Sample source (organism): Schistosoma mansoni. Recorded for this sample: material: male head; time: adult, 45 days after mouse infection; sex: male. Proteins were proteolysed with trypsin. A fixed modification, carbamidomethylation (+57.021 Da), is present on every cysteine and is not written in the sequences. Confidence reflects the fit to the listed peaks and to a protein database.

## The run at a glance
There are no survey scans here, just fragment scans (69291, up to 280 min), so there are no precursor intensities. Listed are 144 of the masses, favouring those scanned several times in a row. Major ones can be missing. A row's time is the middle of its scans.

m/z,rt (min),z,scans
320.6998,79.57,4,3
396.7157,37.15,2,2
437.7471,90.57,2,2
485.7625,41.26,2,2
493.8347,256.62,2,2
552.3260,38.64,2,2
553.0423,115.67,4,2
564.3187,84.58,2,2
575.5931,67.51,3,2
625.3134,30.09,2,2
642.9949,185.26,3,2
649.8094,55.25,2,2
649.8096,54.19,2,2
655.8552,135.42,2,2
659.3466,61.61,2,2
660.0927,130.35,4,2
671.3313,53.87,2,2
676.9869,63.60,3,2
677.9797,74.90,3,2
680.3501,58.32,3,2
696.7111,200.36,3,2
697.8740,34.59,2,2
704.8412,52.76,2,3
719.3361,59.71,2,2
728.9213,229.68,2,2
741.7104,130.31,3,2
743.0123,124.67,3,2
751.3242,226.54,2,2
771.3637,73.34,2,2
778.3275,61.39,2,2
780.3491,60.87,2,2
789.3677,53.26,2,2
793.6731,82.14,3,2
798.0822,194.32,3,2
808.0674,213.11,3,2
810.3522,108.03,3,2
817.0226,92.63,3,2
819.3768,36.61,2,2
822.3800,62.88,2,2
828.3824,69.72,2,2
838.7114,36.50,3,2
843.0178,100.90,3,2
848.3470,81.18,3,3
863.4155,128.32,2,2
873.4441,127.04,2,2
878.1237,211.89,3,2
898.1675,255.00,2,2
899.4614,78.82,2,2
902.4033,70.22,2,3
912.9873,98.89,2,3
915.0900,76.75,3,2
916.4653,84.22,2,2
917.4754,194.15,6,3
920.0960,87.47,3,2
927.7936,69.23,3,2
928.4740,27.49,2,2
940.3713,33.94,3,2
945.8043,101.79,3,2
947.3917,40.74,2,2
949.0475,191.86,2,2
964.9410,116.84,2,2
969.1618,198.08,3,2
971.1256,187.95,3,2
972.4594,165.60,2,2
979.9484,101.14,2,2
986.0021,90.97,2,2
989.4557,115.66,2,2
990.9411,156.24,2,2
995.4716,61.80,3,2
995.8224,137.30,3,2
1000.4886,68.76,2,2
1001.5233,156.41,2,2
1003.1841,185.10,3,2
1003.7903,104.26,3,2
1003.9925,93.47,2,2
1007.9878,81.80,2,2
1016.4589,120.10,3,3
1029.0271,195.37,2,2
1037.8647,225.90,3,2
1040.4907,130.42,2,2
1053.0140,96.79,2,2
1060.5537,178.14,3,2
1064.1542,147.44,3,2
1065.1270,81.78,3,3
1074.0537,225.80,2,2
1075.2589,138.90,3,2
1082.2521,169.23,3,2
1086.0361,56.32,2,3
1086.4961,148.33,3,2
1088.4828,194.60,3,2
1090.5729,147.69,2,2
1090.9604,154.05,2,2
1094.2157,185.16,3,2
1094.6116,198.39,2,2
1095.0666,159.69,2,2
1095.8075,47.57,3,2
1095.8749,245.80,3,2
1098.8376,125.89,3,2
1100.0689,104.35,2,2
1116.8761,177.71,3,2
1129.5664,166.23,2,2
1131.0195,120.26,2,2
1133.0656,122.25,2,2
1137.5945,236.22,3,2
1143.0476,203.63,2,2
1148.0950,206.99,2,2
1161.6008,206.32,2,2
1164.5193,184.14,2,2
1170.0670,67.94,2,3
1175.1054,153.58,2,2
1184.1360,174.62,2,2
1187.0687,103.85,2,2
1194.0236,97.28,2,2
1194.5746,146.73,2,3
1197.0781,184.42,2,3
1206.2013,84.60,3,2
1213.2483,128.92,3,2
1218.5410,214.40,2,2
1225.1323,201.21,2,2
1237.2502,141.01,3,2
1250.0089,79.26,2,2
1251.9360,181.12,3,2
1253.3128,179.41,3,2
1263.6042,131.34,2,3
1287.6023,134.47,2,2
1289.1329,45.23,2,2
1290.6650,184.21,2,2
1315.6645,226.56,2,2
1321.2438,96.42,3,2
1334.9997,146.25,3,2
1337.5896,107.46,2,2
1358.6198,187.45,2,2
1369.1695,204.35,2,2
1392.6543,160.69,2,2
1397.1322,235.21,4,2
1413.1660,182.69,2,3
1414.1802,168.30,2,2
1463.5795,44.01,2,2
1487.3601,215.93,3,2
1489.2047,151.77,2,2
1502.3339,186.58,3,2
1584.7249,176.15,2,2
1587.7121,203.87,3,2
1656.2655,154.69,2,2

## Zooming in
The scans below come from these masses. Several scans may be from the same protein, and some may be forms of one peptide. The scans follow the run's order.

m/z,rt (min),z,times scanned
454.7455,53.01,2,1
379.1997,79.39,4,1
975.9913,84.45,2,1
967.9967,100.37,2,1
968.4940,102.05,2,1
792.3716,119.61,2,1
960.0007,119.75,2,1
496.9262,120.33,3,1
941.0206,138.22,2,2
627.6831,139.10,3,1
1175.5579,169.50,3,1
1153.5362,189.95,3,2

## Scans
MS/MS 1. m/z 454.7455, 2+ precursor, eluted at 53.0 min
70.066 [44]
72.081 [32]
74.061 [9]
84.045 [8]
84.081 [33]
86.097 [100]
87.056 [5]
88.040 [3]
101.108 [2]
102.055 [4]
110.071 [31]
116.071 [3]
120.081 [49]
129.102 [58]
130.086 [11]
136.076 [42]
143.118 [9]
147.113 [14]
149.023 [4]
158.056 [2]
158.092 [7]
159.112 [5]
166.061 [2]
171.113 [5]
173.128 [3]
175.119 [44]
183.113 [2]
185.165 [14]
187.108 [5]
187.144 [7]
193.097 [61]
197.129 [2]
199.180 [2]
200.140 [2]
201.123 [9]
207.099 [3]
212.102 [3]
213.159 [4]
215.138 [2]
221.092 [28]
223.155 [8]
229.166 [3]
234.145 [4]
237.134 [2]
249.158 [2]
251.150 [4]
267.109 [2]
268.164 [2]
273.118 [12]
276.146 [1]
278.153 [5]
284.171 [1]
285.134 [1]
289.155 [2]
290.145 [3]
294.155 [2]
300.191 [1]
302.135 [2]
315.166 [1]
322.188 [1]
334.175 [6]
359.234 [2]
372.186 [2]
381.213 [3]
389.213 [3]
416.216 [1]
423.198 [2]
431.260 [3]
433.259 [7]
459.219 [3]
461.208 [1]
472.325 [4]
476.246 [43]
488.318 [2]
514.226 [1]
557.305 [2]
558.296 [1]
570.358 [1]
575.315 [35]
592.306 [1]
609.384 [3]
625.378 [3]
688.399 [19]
Suggested sequence: GYLVSVDR (99%)
From: Sm protein F (G4VBP6)
Peak annotations: Imm-V = 72.081, Imm-L/I = 86.097, Imm-D = 88.040, Imm-Y = 136.076, y1-NH3 = 158.092, VS-CO internal = 159.112, y1 = 175.119, LV-CO internal = 185.165, VS internal = 187.108, a2 = 193.097, LV internal = 213.159, b2 = 221.092, y2-NH3 = 273.118, y2 = 290.145, LVS internal = 300.191, SVD internal = 302.135, b3 = 334.175, y3-NH3 = 372.186, y3 = 389.213, y4-NH3 = 459.219, y4 = 476.246, y5-H2O = 557.305, y5 = 575.315, y6 = 688.399

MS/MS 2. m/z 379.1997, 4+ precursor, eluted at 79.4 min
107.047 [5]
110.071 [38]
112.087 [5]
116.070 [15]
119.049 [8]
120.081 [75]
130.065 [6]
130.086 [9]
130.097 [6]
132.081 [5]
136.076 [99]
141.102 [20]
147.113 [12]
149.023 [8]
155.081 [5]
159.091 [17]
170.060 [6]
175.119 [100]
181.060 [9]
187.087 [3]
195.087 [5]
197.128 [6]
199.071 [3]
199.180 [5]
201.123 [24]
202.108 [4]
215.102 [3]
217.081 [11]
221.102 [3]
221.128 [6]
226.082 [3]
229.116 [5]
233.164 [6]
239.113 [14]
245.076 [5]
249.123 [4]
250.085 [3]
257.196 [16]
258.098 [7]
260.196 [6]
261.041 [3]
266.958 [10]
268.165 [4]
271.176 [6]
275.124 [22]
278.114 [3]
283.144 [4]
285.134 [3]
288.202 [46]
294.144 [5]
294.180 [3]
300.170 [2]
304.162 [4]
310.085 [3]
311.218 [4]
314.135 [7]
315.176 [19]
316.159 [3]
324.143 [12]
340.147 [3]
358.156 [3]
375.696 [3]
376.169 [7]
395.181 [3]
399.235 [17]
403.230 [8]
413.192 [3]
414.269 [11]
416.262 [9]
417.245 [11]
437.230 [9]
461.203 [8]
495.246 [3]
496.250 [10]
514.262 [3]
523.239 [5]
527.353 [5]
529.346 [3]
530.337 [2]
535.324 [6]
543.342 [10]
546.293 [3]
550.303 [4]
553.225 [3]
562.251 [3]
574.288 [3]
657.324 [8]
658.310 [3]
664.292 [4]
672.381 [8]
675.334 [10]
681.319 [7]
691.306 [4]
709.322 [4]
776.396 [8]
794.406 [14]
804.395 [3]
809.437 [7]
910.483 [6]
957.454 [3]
Suggested sequence: VDEFITHHFQLK (99%)
From: S-(hydroxymethyl)glutathione dehydrogenase (G4VR32)
Peak annotations: Imm-H = 110.071, Imm-F = 120.081, y1-NH3 = 130.086, y1 = 147.113, b2 = 215.102, y2 = 260.196, y4²⁺ = 268.165, y7³⁺ = 304.162, y4 = 535.324, y5 = 672.381, b11-H2O²⁺ = 675.334, y6 = 809.437, y7 = 910.483

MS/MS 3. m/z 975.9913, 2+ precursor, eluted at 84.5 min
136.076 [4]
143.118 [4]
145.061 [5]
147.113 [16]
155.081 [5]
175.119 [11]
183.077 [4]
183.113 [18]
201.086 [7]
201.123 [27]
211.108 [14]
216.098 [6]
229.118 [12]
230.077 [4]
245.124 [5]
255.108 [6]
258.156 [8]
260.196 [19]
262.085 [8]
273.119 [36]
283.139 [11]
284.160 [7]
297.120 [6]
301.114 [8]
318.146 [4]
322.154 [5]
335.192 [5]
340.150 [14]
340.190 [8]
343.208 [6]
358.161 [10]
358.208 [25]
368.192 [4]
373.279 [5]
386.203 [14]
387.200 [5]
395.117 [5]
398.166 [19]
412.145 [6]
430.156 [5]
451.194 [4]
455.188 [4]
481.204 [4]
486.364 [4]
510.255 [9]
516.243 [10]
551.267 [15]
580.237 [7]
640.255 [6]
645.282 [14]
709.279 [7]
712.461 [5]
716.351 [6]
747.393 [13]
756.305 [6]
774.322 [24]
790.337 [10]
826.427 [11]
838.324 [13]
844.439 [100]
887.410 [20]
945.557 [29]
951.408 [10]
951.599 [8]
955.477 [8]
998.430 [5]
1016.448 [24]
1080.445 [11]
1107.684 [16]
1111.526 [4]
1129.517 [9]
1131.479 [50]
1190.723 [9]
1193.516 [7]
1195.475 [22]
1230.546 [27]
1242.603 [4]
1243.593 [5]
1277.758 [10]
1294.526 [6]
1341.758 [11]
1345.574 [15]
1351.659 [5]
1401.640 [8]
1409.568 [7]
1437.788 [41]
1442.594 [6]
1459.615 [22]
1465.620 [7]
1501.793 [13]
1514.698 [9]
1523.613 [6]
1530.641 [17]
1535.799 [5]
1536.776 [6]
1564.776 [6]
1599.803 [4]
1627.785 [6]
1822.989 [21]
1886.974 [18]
Suggested sequence: SGAGICSM[+15.9949]GVM[+15.9949]RPELIIK (90%)
From: V-type proton ATPase proteolipid subunit (G4LXI9)
Peak annotations: b2 = 145.061, y1 = 147.113, b3 = 216.098, a4 = 245.124, b4-H2O = 255.108, y2 = 260.196, b4 = 273.119, a5 = 358.208, b5-H2O = 368.192, y3 = 373.279, b5 = 386.203, y4 = 486.364, y6 = 712.461, y8-CH4SO = 951.599, y10-CH4SO = 1107.684, y12-CH4SO = 1341.758, b14 = 1465.620, y13-CH4SO = 1501.793, b15-CH4SO = 1514.698, b16-CH4SO = 1627.785
Another precursor seems to contribute: EVEANDVDEIEEEEM[+15.9949]R [z=2] - y1 = 175.119, b2 = 229.118, y2 = 322.154, b3 = 358.161, y3 = 451.194, y4 = 580.237, y5 = 709.279, y6 = 838.324, y7 = 951.408, y8 = 1080.445, y9 = 1195.475, y11 = 1409.568, y12 = 1523.613

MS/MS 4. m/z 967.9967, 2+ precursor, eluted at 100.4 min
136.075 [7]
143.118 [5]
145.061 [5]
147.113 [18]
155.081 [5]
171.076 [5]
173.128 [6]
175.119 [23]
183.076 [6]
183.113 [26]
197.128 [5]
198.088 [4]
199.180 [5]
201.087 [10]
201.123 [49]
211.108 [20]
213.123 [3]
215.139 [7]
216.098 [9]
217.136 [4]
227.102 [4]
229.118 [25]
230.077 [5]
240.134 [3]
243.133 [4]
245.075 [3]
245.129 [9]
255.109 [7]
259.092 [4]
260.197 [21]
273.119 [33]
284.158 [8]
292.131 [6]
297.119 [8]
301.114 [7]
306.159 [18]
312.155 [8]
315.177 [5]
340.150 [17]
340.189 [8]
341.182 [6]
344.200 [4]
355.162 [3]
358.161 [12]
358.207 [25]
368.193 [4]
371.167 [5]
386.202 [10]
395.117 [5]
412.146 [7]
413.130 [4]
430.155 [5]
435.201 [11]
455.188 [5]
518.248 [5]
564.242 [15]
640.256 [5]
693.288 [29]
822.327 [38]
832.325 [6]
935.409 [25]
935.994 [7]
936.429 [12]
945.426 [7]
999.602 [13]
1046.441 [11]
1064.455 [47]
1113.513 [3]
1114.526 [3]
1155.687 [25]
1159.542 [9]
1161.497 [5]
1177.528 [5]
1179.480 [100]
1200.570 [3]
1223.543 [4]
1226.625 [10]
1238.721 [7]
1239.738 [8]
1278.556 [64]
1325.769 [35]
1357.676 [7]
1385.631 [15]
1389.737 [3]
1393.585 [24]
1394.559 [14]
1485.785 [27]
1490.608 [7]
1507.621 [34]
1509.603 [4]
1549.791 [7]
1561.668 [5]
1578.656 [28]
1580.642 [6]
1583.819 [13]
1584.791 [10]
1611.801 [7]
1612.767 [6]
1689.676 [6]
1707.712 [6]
Relative to scan 3, the neutral mass is about 15.99 Da lighter. The peaks in common include that scan's b2, b3, b4, b5, y1 and y2.
Suggested sequence: SGAGICSM[+15.9949]GVMRPELIIK (90%)
From: V-type proton ATPase proteolipid subunit (G4LXI9)
Peak annotations: b2 = 145.061, y1 = 147.113, b3-H2O = 198.088, b3 = 216.098, b4-H2O = 255.109, y2 = 260.197, b4 = 273.119, a5 = 358.207, b5-H2O = 368.193, b5 = 386.202, p-CH4SO²⁺ = 935.994, y8 = 999.602, y10 = 1155.687, b12-CH4SO = 1159.542, b12 = 1223.543, y11-CH4SO = 1238.721, y12-CH4SO = 1325.769, b14-CH4SO = 1385.631, y13-CH4SO = 1485.785, y13 = 1549.791, b16-CH4SO = 1611.801
Another precursor seems to contribute: EVEANDVDEIEEEEMR [z=2] - y1 = 175.119, b2 = 229.118, y2 = 306.159, b3 = 358.161, y3 = 435.201, y4 = 564.242, y5 = 693.288, y6 = 822.327, y7 = 935.409, y8 = 1064.455, y9 = 1179.480, y10 = 1278.556, y11 = 1393.585, y12 = 1507.621, y13 = 1578.656

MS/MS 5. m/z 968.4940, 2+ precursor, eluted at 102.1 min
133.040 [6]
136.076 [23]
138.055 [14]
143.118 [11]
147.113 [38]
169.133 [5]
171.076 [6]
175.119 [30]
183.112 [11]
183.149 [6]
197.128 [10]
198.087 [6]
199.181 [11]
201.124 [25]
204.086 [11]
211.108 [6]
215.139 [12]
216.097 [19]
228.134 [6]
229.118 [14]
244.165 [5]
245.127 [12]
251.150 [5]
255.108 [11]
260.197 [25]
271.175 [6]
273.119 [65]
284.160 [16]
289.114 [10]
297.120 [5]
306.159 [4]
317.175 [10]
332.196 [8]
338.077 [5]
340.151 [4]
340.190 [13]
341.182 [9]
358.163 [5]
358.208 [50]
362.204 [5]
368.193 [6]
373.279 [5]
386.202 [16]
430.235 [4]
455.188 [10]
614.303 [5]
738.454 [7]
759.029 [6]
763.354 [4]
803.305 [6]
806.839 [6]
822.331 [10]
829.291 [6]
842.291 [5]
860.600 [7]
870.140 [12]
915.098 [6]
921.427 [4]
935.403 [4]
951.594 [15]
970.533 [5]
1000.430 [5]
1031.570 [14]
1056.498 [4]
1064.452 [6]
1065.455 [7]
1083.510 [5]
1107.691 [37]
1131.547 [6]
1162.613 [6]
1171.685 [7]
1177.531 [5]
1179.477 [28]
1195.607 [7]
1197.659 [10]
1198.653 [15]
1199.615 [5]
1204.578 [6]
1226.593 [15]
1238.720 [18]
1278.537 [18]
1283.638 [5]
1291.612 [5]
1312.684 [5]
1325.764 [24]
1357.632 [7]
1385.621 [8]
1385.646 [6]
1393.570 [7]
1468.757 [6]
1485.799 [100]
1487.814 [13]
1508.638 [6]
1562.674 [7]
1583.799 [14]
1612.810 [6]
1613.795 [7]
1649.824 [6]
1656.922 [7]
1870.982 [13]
Suggested sequence: SGAGICSMGVM[+15.9949]RPELIIK as its M+1 isotope (80%) / anything else (20%)
From: V-type proton ATPase proteolipid subunit (G4LXI9), if the peptide is right
Peak annotations: y1 = 147.113, b3-H2O = 198.087, b3 = 216.097, b4-H2O = 255.108, y2 = 260.197, b4 = 273.119, a5 = 358.208, b5-H2O = 368.193, y3 = 373.279, b5 = 386.202, y8-CH4SO = 951.594, y10-CH4SO = 1107.691, y10 = 1171.685, y11-CH4SO = 1238.720, y12-CH4SO = 1325.764, b14-CH4SO = 1385.621

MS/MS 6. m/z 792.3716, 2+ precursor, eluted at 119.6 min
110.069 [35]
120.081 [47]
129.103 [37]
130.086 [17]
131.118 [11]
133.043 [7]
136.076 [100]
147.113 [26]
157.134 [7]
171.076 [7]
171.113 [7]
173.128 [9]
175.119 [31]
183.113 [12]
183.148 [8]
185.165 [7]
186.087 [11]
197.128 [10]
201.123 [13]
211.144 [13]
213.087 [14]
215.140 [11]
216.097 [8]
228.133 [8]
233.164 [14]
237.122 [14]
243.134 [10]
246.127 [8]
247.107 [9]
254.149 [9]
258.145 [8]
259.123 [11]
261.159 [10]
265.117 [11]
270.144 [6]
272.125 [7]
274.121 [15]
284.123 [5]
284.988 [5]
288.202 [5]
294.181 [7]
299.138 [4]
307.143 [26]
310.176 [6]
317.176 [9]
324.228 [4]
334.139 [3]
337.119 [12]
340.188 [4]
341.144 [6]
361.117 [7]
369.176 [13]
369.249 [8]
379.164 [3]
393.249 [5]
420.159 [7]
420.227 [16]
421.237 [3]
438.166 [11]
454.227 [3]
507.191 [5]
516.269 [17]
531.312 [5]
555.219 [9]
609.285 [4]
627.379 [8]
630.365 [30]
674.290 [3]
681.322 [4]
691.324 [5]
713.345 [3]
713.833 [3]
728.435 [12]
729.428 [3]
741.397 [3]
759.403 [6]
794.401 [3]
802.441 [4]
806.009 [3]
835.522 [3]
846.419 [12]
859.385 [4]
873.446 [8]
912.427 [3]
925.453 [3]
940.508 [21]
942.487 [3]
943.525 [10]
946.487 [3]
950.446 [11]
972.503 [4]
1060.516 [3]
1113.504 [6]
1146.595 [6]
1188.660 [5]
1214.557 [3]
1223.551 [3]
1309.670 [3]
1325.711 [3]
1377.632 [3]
Suggested sequence: [+42.0106]-MYTSSVNEPIICK (99%)
From: S-(hydroxymethyl)glutathione dehydrogenase (G4VR32)
Peak annotations: y1-H2O = 129.103, y1-NH3 = 130.086, Imm-C(cam) = 133.043, Imm-Y = 136.076, y1 = 147.113, y2 = 307.143, PII internal = 324.228, b2 = 337.119, EPI internal = 340.188, NEP internal = 341.144, b3-H2O = 420.159, y3 = 420.227, b3 = 438.166, NEPI internal = 454.227, b4-H2O = 507.191, y5 = 630.365, y6-H2O = 741.397, y6 = 759.403, y7 = 873.446, y8 = 972.503, y10 = 1146.595

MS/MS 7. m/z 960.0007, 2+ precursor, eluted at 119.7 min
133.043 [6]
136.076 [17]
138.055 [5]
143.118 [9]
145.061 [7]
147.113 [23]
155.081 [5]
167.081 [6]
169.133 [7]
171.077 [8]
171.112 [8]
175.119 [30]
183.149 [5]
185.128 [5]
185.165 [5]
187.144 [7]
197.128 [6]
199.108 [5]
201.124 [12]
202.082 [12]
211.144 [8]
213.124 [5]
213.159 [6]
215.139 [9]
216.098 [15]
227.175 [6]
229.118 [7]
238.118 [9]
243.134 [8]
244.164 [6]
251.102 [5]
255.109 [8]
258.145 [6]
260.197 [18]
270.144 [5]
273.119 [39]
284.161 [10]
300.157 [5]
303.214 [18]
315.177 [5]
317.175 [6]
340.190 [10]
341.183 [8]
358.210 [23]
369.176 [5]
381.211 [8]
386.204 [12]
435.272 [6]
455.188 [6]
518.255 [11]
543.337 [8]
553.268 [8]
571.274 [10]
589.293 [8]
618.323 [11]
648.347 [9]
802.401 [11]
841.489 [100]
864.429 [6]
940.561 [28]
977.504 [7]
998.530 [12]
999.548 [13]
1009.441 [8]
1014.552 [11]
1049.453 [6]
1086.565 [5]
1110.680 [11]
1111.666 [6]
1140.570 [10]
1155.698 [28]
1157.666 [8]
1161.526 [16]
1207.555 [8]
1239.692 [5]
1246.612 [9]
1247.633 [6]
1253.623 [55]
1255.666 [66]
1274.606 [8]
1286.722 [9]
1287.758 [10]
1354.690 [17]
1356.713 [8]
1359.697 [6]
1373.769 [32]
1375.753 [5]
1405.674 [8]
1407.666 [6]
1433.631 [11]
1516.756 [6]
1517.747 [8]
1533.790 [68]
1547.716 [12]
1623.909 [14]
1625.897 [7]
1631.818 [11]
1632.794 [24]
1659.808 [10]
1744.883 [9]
Against scan 4, this peptide measures about 15.99 Da lighter. Recurring here: that scan's b2, b3, b4, b5, y1, y2 and y10. Shifted by that mass: that scan's b12 to 1207.555, y13 to 1533.790.
Suggested sequence: SGAGICSMGVMRPELIIK (99%)
From: V-type proton ATPase proteolipid subunit (G4LXI9)
Peak annotations: Imm-C(cam) = 133.043, b2 = 145.061, y1 = 147.113, b3 = 216.098, b4-H2O = 255.109, y2 = 260.197, b4 = 273.119, a5 = 358.210, b5 = 386.204, y10 = 1155.698, b12 = 1207.555, y11 = 1286.722, y12 = 1373.769, b14 = 1433.631, y13-NH3 = 1516.756, y13-NH3+i = 1517.747, y13 = 1533.790, b16 = 1659.808

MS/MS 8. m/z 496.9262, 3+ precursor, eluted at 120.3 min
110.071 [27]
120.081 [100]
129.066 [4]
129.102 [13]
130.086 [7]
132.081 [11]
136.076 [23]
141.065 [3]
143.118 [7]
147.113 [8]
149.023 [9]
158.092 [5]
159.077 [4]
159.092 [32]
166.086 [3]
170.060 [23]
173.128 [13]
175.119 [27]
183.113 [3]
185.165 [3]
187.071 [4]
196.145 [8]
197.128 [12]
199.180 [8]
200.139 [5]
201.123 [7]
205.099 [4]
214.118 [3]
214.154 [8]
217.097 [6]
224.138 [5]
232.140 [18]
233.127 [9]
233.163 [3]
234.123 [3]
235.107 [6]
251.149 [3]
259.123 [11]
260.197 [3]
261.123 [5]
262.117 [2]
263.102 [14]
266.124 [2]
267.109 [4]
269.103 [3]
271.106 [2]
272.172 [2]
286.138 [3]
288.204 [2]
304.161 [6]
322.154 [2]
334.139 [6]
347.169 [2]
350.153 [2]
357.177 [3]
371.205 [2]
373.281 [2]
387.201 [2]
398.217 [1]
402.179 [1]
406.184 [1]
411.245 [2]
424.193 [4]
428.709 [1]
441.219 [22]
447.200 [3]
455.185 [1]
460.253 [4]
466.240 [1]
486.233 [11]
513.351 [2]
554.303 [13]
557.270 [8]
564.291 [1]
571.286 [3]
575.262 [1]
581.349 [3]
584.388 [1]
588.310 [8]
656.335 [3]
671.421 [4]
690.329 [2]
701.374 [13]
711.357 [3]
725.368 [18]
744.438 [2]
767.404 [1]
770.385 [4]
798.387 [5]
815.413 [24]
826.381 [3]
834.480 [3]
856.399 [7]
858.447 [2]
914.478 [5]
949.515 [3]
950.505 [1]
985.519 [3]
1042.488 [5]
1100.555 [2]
Suggested sequence: QLFDAVNFIHER (99%)
From: phosphorylase kinase (G4V683)
Peak annotations: Imm-H = 110.071, Imm-F = 120.081, y1-NH3 = 158.092, DA-CO internal = 159.077, y1 = 175.119, DA internal = 187.071, VN internal = 214.118, a2 = 214.154, b2-H2O = 224.138, NF-CO internal = 234.123, FD-CO internal = 235.107, IH internal = 251.149, NF internal = 262.117, FD internal = 263.102, HE internal = 267.109, DAV internal = 286.138, y2 = 304.161, FDA internal = 334.139, b3-H2O = 371.205, FIH internal = 398.217, y3-NH3 = 424.193, y3 = 441.219, b4-H2O = 486.233, y4 = 554.303, b5-H2O = 557.270, b6-H2O = 656.335, y5 = 701.374, b7-H2O = 770.385, y6-NH3 = 798.387, y6 = 815.413, y7 = 914.478, y8 = 985.519, y9 = 1100.555
Another precursor seems to contribute: WPYWMHQLDGR [z=3] - y2 = 232.140, y3 = 347.169, b3 = 447.200, y4 = 460.253, y5 = 588.310, y6 = 725.368, y8 = 1042.488

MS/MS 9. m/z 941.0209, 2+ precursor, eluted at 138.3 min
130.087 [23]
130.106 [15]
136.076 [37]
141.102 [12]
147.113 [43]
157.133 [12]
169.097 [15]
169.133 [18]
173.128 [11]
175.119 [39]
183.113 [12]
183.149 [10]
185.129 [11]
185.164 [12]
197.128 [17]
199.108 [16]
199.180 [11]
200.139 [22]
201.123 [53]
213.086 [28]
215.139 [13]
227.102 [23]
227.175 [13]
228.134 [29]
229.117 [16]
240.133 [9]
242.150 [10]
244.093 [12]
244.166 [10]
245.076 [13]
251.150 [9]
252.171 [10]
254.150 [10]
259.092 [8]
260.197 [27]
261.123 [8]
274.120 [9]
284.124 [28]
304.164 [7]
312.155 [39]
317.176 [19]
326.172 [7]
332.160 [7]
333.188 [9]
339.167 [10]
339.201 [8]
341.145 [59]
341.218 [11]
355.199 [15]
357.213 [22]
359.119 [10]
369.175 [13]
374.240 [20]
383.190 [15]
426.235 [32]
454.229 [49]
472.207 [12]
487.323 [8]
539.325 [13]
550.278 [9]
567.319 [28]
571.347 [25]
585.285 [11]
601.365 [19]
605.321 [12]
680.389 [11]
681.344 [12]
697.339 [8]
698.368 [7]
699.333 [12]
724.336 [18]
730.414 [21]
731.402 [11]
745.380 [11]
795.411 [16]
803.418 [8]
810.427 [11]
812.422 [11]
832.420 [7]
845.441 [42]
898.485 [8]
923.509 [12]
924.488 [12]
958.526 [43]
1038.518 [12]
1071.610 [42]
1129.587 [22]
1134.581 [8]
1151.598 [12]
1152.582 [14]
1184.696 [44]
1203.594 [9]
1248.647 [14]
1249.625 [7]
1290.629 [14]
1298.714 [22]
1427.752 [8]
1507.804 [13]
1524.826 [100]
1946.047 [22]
Suggested sequence: DLKPENILLDENLNIK (99%)
From: phosphorylase kinase (G4V683)
Peak annotations: y1-NH3 = 130.087, y1 = 147.113, a2 = 201.123, b2 = 229.117, y2 = 260.197, b3-H2O = 339.201, PEN internal = 341.145, NIL internal = 341.218, KPE internal = 355.199, b3 = 357.213, DEN internal = 359.119, y3 = 374.240, PENI internal = 454.229, LDEN internal = 472.207, y4 = 487.323, b10-H2O²⁺ = 567.319, y5 = 601.365, b6 = 697.339, y6 = 730.414, b7 = 810.427, y7 = 845.441, b8 = 923.509, y8 = 958.526, y9 = 1071.610, y10 = 1184.696, y11 = 1298.714, y12 = 1427.752, b13 = 1507.804, y13 = 1524.826

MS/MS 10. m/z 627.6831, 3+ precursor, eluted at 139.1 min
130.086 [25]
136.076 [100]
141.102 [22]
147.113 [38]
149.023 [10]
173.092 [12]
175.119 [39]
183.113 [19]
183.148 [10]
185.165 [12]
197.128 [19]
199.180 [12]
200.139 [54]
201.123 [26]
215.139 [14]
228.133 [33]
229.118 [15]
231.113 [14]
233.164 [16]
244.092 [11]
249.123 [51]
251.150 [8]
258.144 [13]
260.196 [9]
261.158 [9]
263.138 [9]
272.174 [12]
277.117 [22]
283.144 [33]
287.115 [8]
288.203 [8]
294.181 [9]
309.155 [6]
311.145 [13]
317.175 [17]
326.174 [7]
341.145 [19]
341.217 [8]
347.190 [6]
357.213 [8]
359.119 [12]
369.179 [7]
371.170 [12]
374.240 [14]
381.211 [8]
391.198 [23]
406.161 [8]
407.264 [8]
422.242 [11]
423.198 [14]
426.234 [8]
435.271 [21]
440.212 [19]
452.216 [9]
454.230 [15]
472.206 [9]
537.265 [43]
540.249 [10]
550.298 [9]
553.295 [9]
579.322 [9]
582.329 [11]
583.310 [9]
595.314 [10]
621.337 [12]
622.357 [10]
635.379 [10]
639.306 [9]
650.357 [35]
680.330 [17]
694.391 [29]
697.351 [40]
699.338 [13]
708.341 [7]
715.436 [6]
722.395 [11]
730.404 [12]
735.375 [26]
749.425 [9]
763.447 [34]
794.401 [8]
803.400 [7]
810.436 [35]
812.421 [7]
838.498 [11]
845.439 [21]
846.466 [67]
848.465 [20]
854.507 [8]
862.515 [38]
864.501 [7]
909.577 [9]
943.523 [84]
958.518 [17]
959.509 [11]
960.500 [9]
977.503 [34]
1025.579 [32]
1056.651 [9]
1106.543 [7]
Same neutral mass as scan 9, at another charge. Shared peaks include that scan's b6, b7, y1, y2, y3, y6, y7 and y8.
Suggested sequence: DLKPENILLDENLNIK (99%)
From: phosphorylase kinase (G4V683)
Peak annotations: y1-NH3 = 130.086, y1 = 147.113, a2 = 201.123, b2 = 229.118, y2 = 260.196, b3 = 357.213, y3 = 374.240, b5 = 583.310, b6-NH3 = 680.330, b6 = 697.351, y6 = 730.404, b7 = 810.436, y7 = 845.439, y8 = 958.518

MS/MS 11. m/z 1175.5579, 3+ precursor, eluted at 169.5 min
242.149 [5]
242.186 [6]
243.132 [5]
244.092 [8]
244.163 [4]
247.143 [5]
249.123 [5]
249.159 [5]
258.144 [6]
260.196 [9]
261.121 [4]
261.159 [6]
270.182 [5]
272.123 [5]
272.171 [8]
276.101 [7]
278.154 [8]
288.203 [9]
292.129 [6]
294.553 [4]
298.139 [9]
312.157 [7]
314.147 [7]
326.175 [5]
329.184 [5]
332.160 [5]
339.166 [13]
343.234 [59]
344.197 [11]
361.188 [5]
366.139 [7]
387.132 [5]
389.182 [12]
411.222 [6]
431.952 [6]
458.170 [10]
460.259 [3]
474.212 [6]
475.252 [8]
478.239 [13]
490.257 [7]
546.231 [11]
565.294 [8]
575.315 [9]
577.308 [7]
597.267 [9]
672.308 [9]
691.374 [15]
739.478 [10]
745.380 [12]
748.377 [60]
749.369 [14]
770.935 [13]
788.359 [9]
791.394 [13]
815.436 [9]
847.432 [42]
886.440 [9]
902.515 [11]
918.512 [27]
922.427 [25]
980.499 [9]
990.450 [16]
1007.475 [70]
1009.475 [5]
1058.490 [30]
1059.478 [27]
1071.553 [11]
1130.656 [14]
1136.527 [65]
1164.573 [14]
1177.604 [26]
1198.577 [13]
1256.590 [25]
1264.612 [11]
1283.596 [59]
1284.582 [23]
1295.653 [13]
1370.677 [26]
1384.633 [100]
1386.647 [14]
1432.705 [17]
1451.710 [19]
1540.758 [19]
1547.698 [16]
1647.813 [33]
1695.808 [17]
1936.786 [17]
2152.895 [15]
Suggested sequence: HSKPIQQVIVEITDGGCDYTFECVGNVATMR (90%)
From: S-(hydroxymethyl)glutathione dehydrogenase (G4VR32)
Peak annotations: y4 = 478.239, y5 = 577.308, y7 = 748.377, y8 = 847.432, b8 = 918.512, b18-H2O²⁺ = 980.499, y9-NH3 = 990.450, y9 = 1007.475, b10 = 1130.656, y10 = 1136.527, y11 = 1283.596, y12 = 1384.633, y13 = 1547.698, y17 = 1936.786, y19 = 2152.895

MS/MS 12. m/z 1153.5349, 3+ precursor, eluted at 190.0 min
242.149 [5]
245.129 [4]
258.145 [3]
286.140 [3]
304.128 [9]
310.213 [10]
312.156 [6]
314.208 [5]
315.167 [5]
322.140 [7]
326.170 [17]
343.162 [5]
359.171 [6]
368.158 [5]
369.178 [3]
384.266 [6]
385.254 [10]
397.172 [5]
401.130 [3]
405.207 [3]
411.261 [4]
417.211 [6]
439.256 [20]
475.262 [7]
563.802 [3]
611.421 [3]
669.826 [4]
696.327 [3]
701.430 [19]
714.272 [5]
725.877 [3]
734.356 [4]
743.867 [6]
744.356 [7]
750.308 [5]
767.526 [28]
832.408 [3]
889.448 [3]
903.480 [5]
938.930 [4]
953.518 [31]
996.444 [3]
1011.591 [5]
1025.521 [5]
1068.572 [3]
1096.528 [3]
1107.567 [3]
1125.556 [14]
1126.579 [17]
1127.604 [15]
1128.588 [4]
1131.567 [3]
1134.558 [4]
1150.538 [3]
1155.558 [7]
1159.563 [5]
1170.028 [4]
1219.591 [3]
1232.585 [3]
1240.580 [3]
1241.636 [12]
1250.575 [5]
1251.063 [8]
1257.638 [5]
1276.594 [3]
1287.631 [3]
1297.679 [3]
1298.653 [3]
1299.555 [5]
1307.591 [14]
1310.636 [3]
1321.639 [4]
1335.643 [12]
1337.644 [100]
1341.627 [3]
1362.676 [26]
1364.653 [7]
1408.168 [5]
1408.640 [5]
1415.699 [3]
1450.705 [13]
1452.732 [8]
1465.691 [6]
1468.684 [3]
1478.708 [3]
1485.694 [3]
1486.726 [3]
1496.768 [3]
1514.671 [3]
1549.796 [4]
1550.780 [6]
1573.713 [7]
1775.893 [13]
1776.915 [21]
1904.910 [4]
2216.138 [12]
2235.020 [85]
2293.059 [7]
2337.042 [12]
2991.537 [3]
Suggested sequence: SLLTDDSINYTPFN[+0.9840]FEDEDDDEDIRIPIR (85%) / anything else (15%)
From: phosphorylase kinase (G4V683)
Peak annotations: b3 = 314.208, y6²⁺ = 384.266, y3 = 385.254, y11-H2O²⁺ = 669.826, y12-H2O²⁺ = 734.356, y6 = 767.526, y15²⁺ = 938.930, y16²⁺ = 996.444, y8 = 1011.591, y10 = 1241.636, y20²⁺ = 1250.575, y21²⁺ = 1307.591, y12-NH3 = 1468.684, y12 = 1485.694, y19 = 2337.042

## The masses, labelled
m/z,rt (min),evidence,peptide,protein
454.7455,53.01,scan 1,GYLVSVDR,Sm protein F (G4VBP6)
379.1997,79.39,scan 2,VDEFITHHFQLK,S-(hydroxymethyl)glutathione dehydrogenase (G4VR32)
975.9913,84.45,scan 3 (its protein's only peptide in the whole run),SGAGICSM[+15.9949]GVM[+15.9949]RPELIIK,V-type proton ATPase proteolipid subunit (G4LXI9) (rests on one peptide)
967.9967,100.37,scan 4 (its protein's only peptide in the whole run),SGAGICSM[+15.9949]GVMRPELIIK,V-type proton ATPase proteolipid subunit (G4LXI9) (rests on one peptide)
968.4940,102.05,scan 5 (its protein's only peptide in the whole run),SGAGICSMGVM[+15.9949]RPELIIK as its M+1 isotope (uncertain),"V-type proton ATPase proteolipid subunit (G4LXI9), if the peptide is right (rests on one peptide)"
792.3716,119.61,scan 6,[+42.0106]-MYTSSVNEPIICK,S-(hydroxymethyl)glutathione dehydrogenase (G4VR32)
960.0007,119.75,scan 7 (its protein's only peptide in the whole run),SGAGICSMGVMRPELIIK,V-type proton ATPase proteolipid subunit (G4LXI9) (rests on one peptide)
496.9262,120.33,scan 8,QLFDAVNFIHER,phosphorylase kinase (G4V683)
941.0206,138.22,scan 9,DLKPENILLDENLNIK,phosphorylase kinase (G4V683)
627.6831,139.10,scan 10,DLKPENILLDENLNIK,phosphorylase kinase (G4V683)
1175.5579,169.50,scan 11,HSKPIQQVIVEITDGGCDYTFECVGNVATMR,S-(hydroxymethyl)glutathione dehydrogenase (G4VR32)
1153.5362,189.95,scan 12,SLLTDDSINYTPFN[+0.9840]FEDEDDDEDIRIPIR,phosphorylase kinase (G4V683)

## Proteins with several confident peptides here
- Scans 2, 6 and 11: 3 peptides of S-(hydroxymethyl)glutathione dehydrogenase (G4VR32). These scans cover residues 1-13, 250-280 and 346-357 of its 381 residues.
- Scans 8, 9, 10 and 12: 3 peptides of phosphorylase kinase (G4V683). These scans cover residues 134-145, 151-166 and 395-423 of its 426 residues.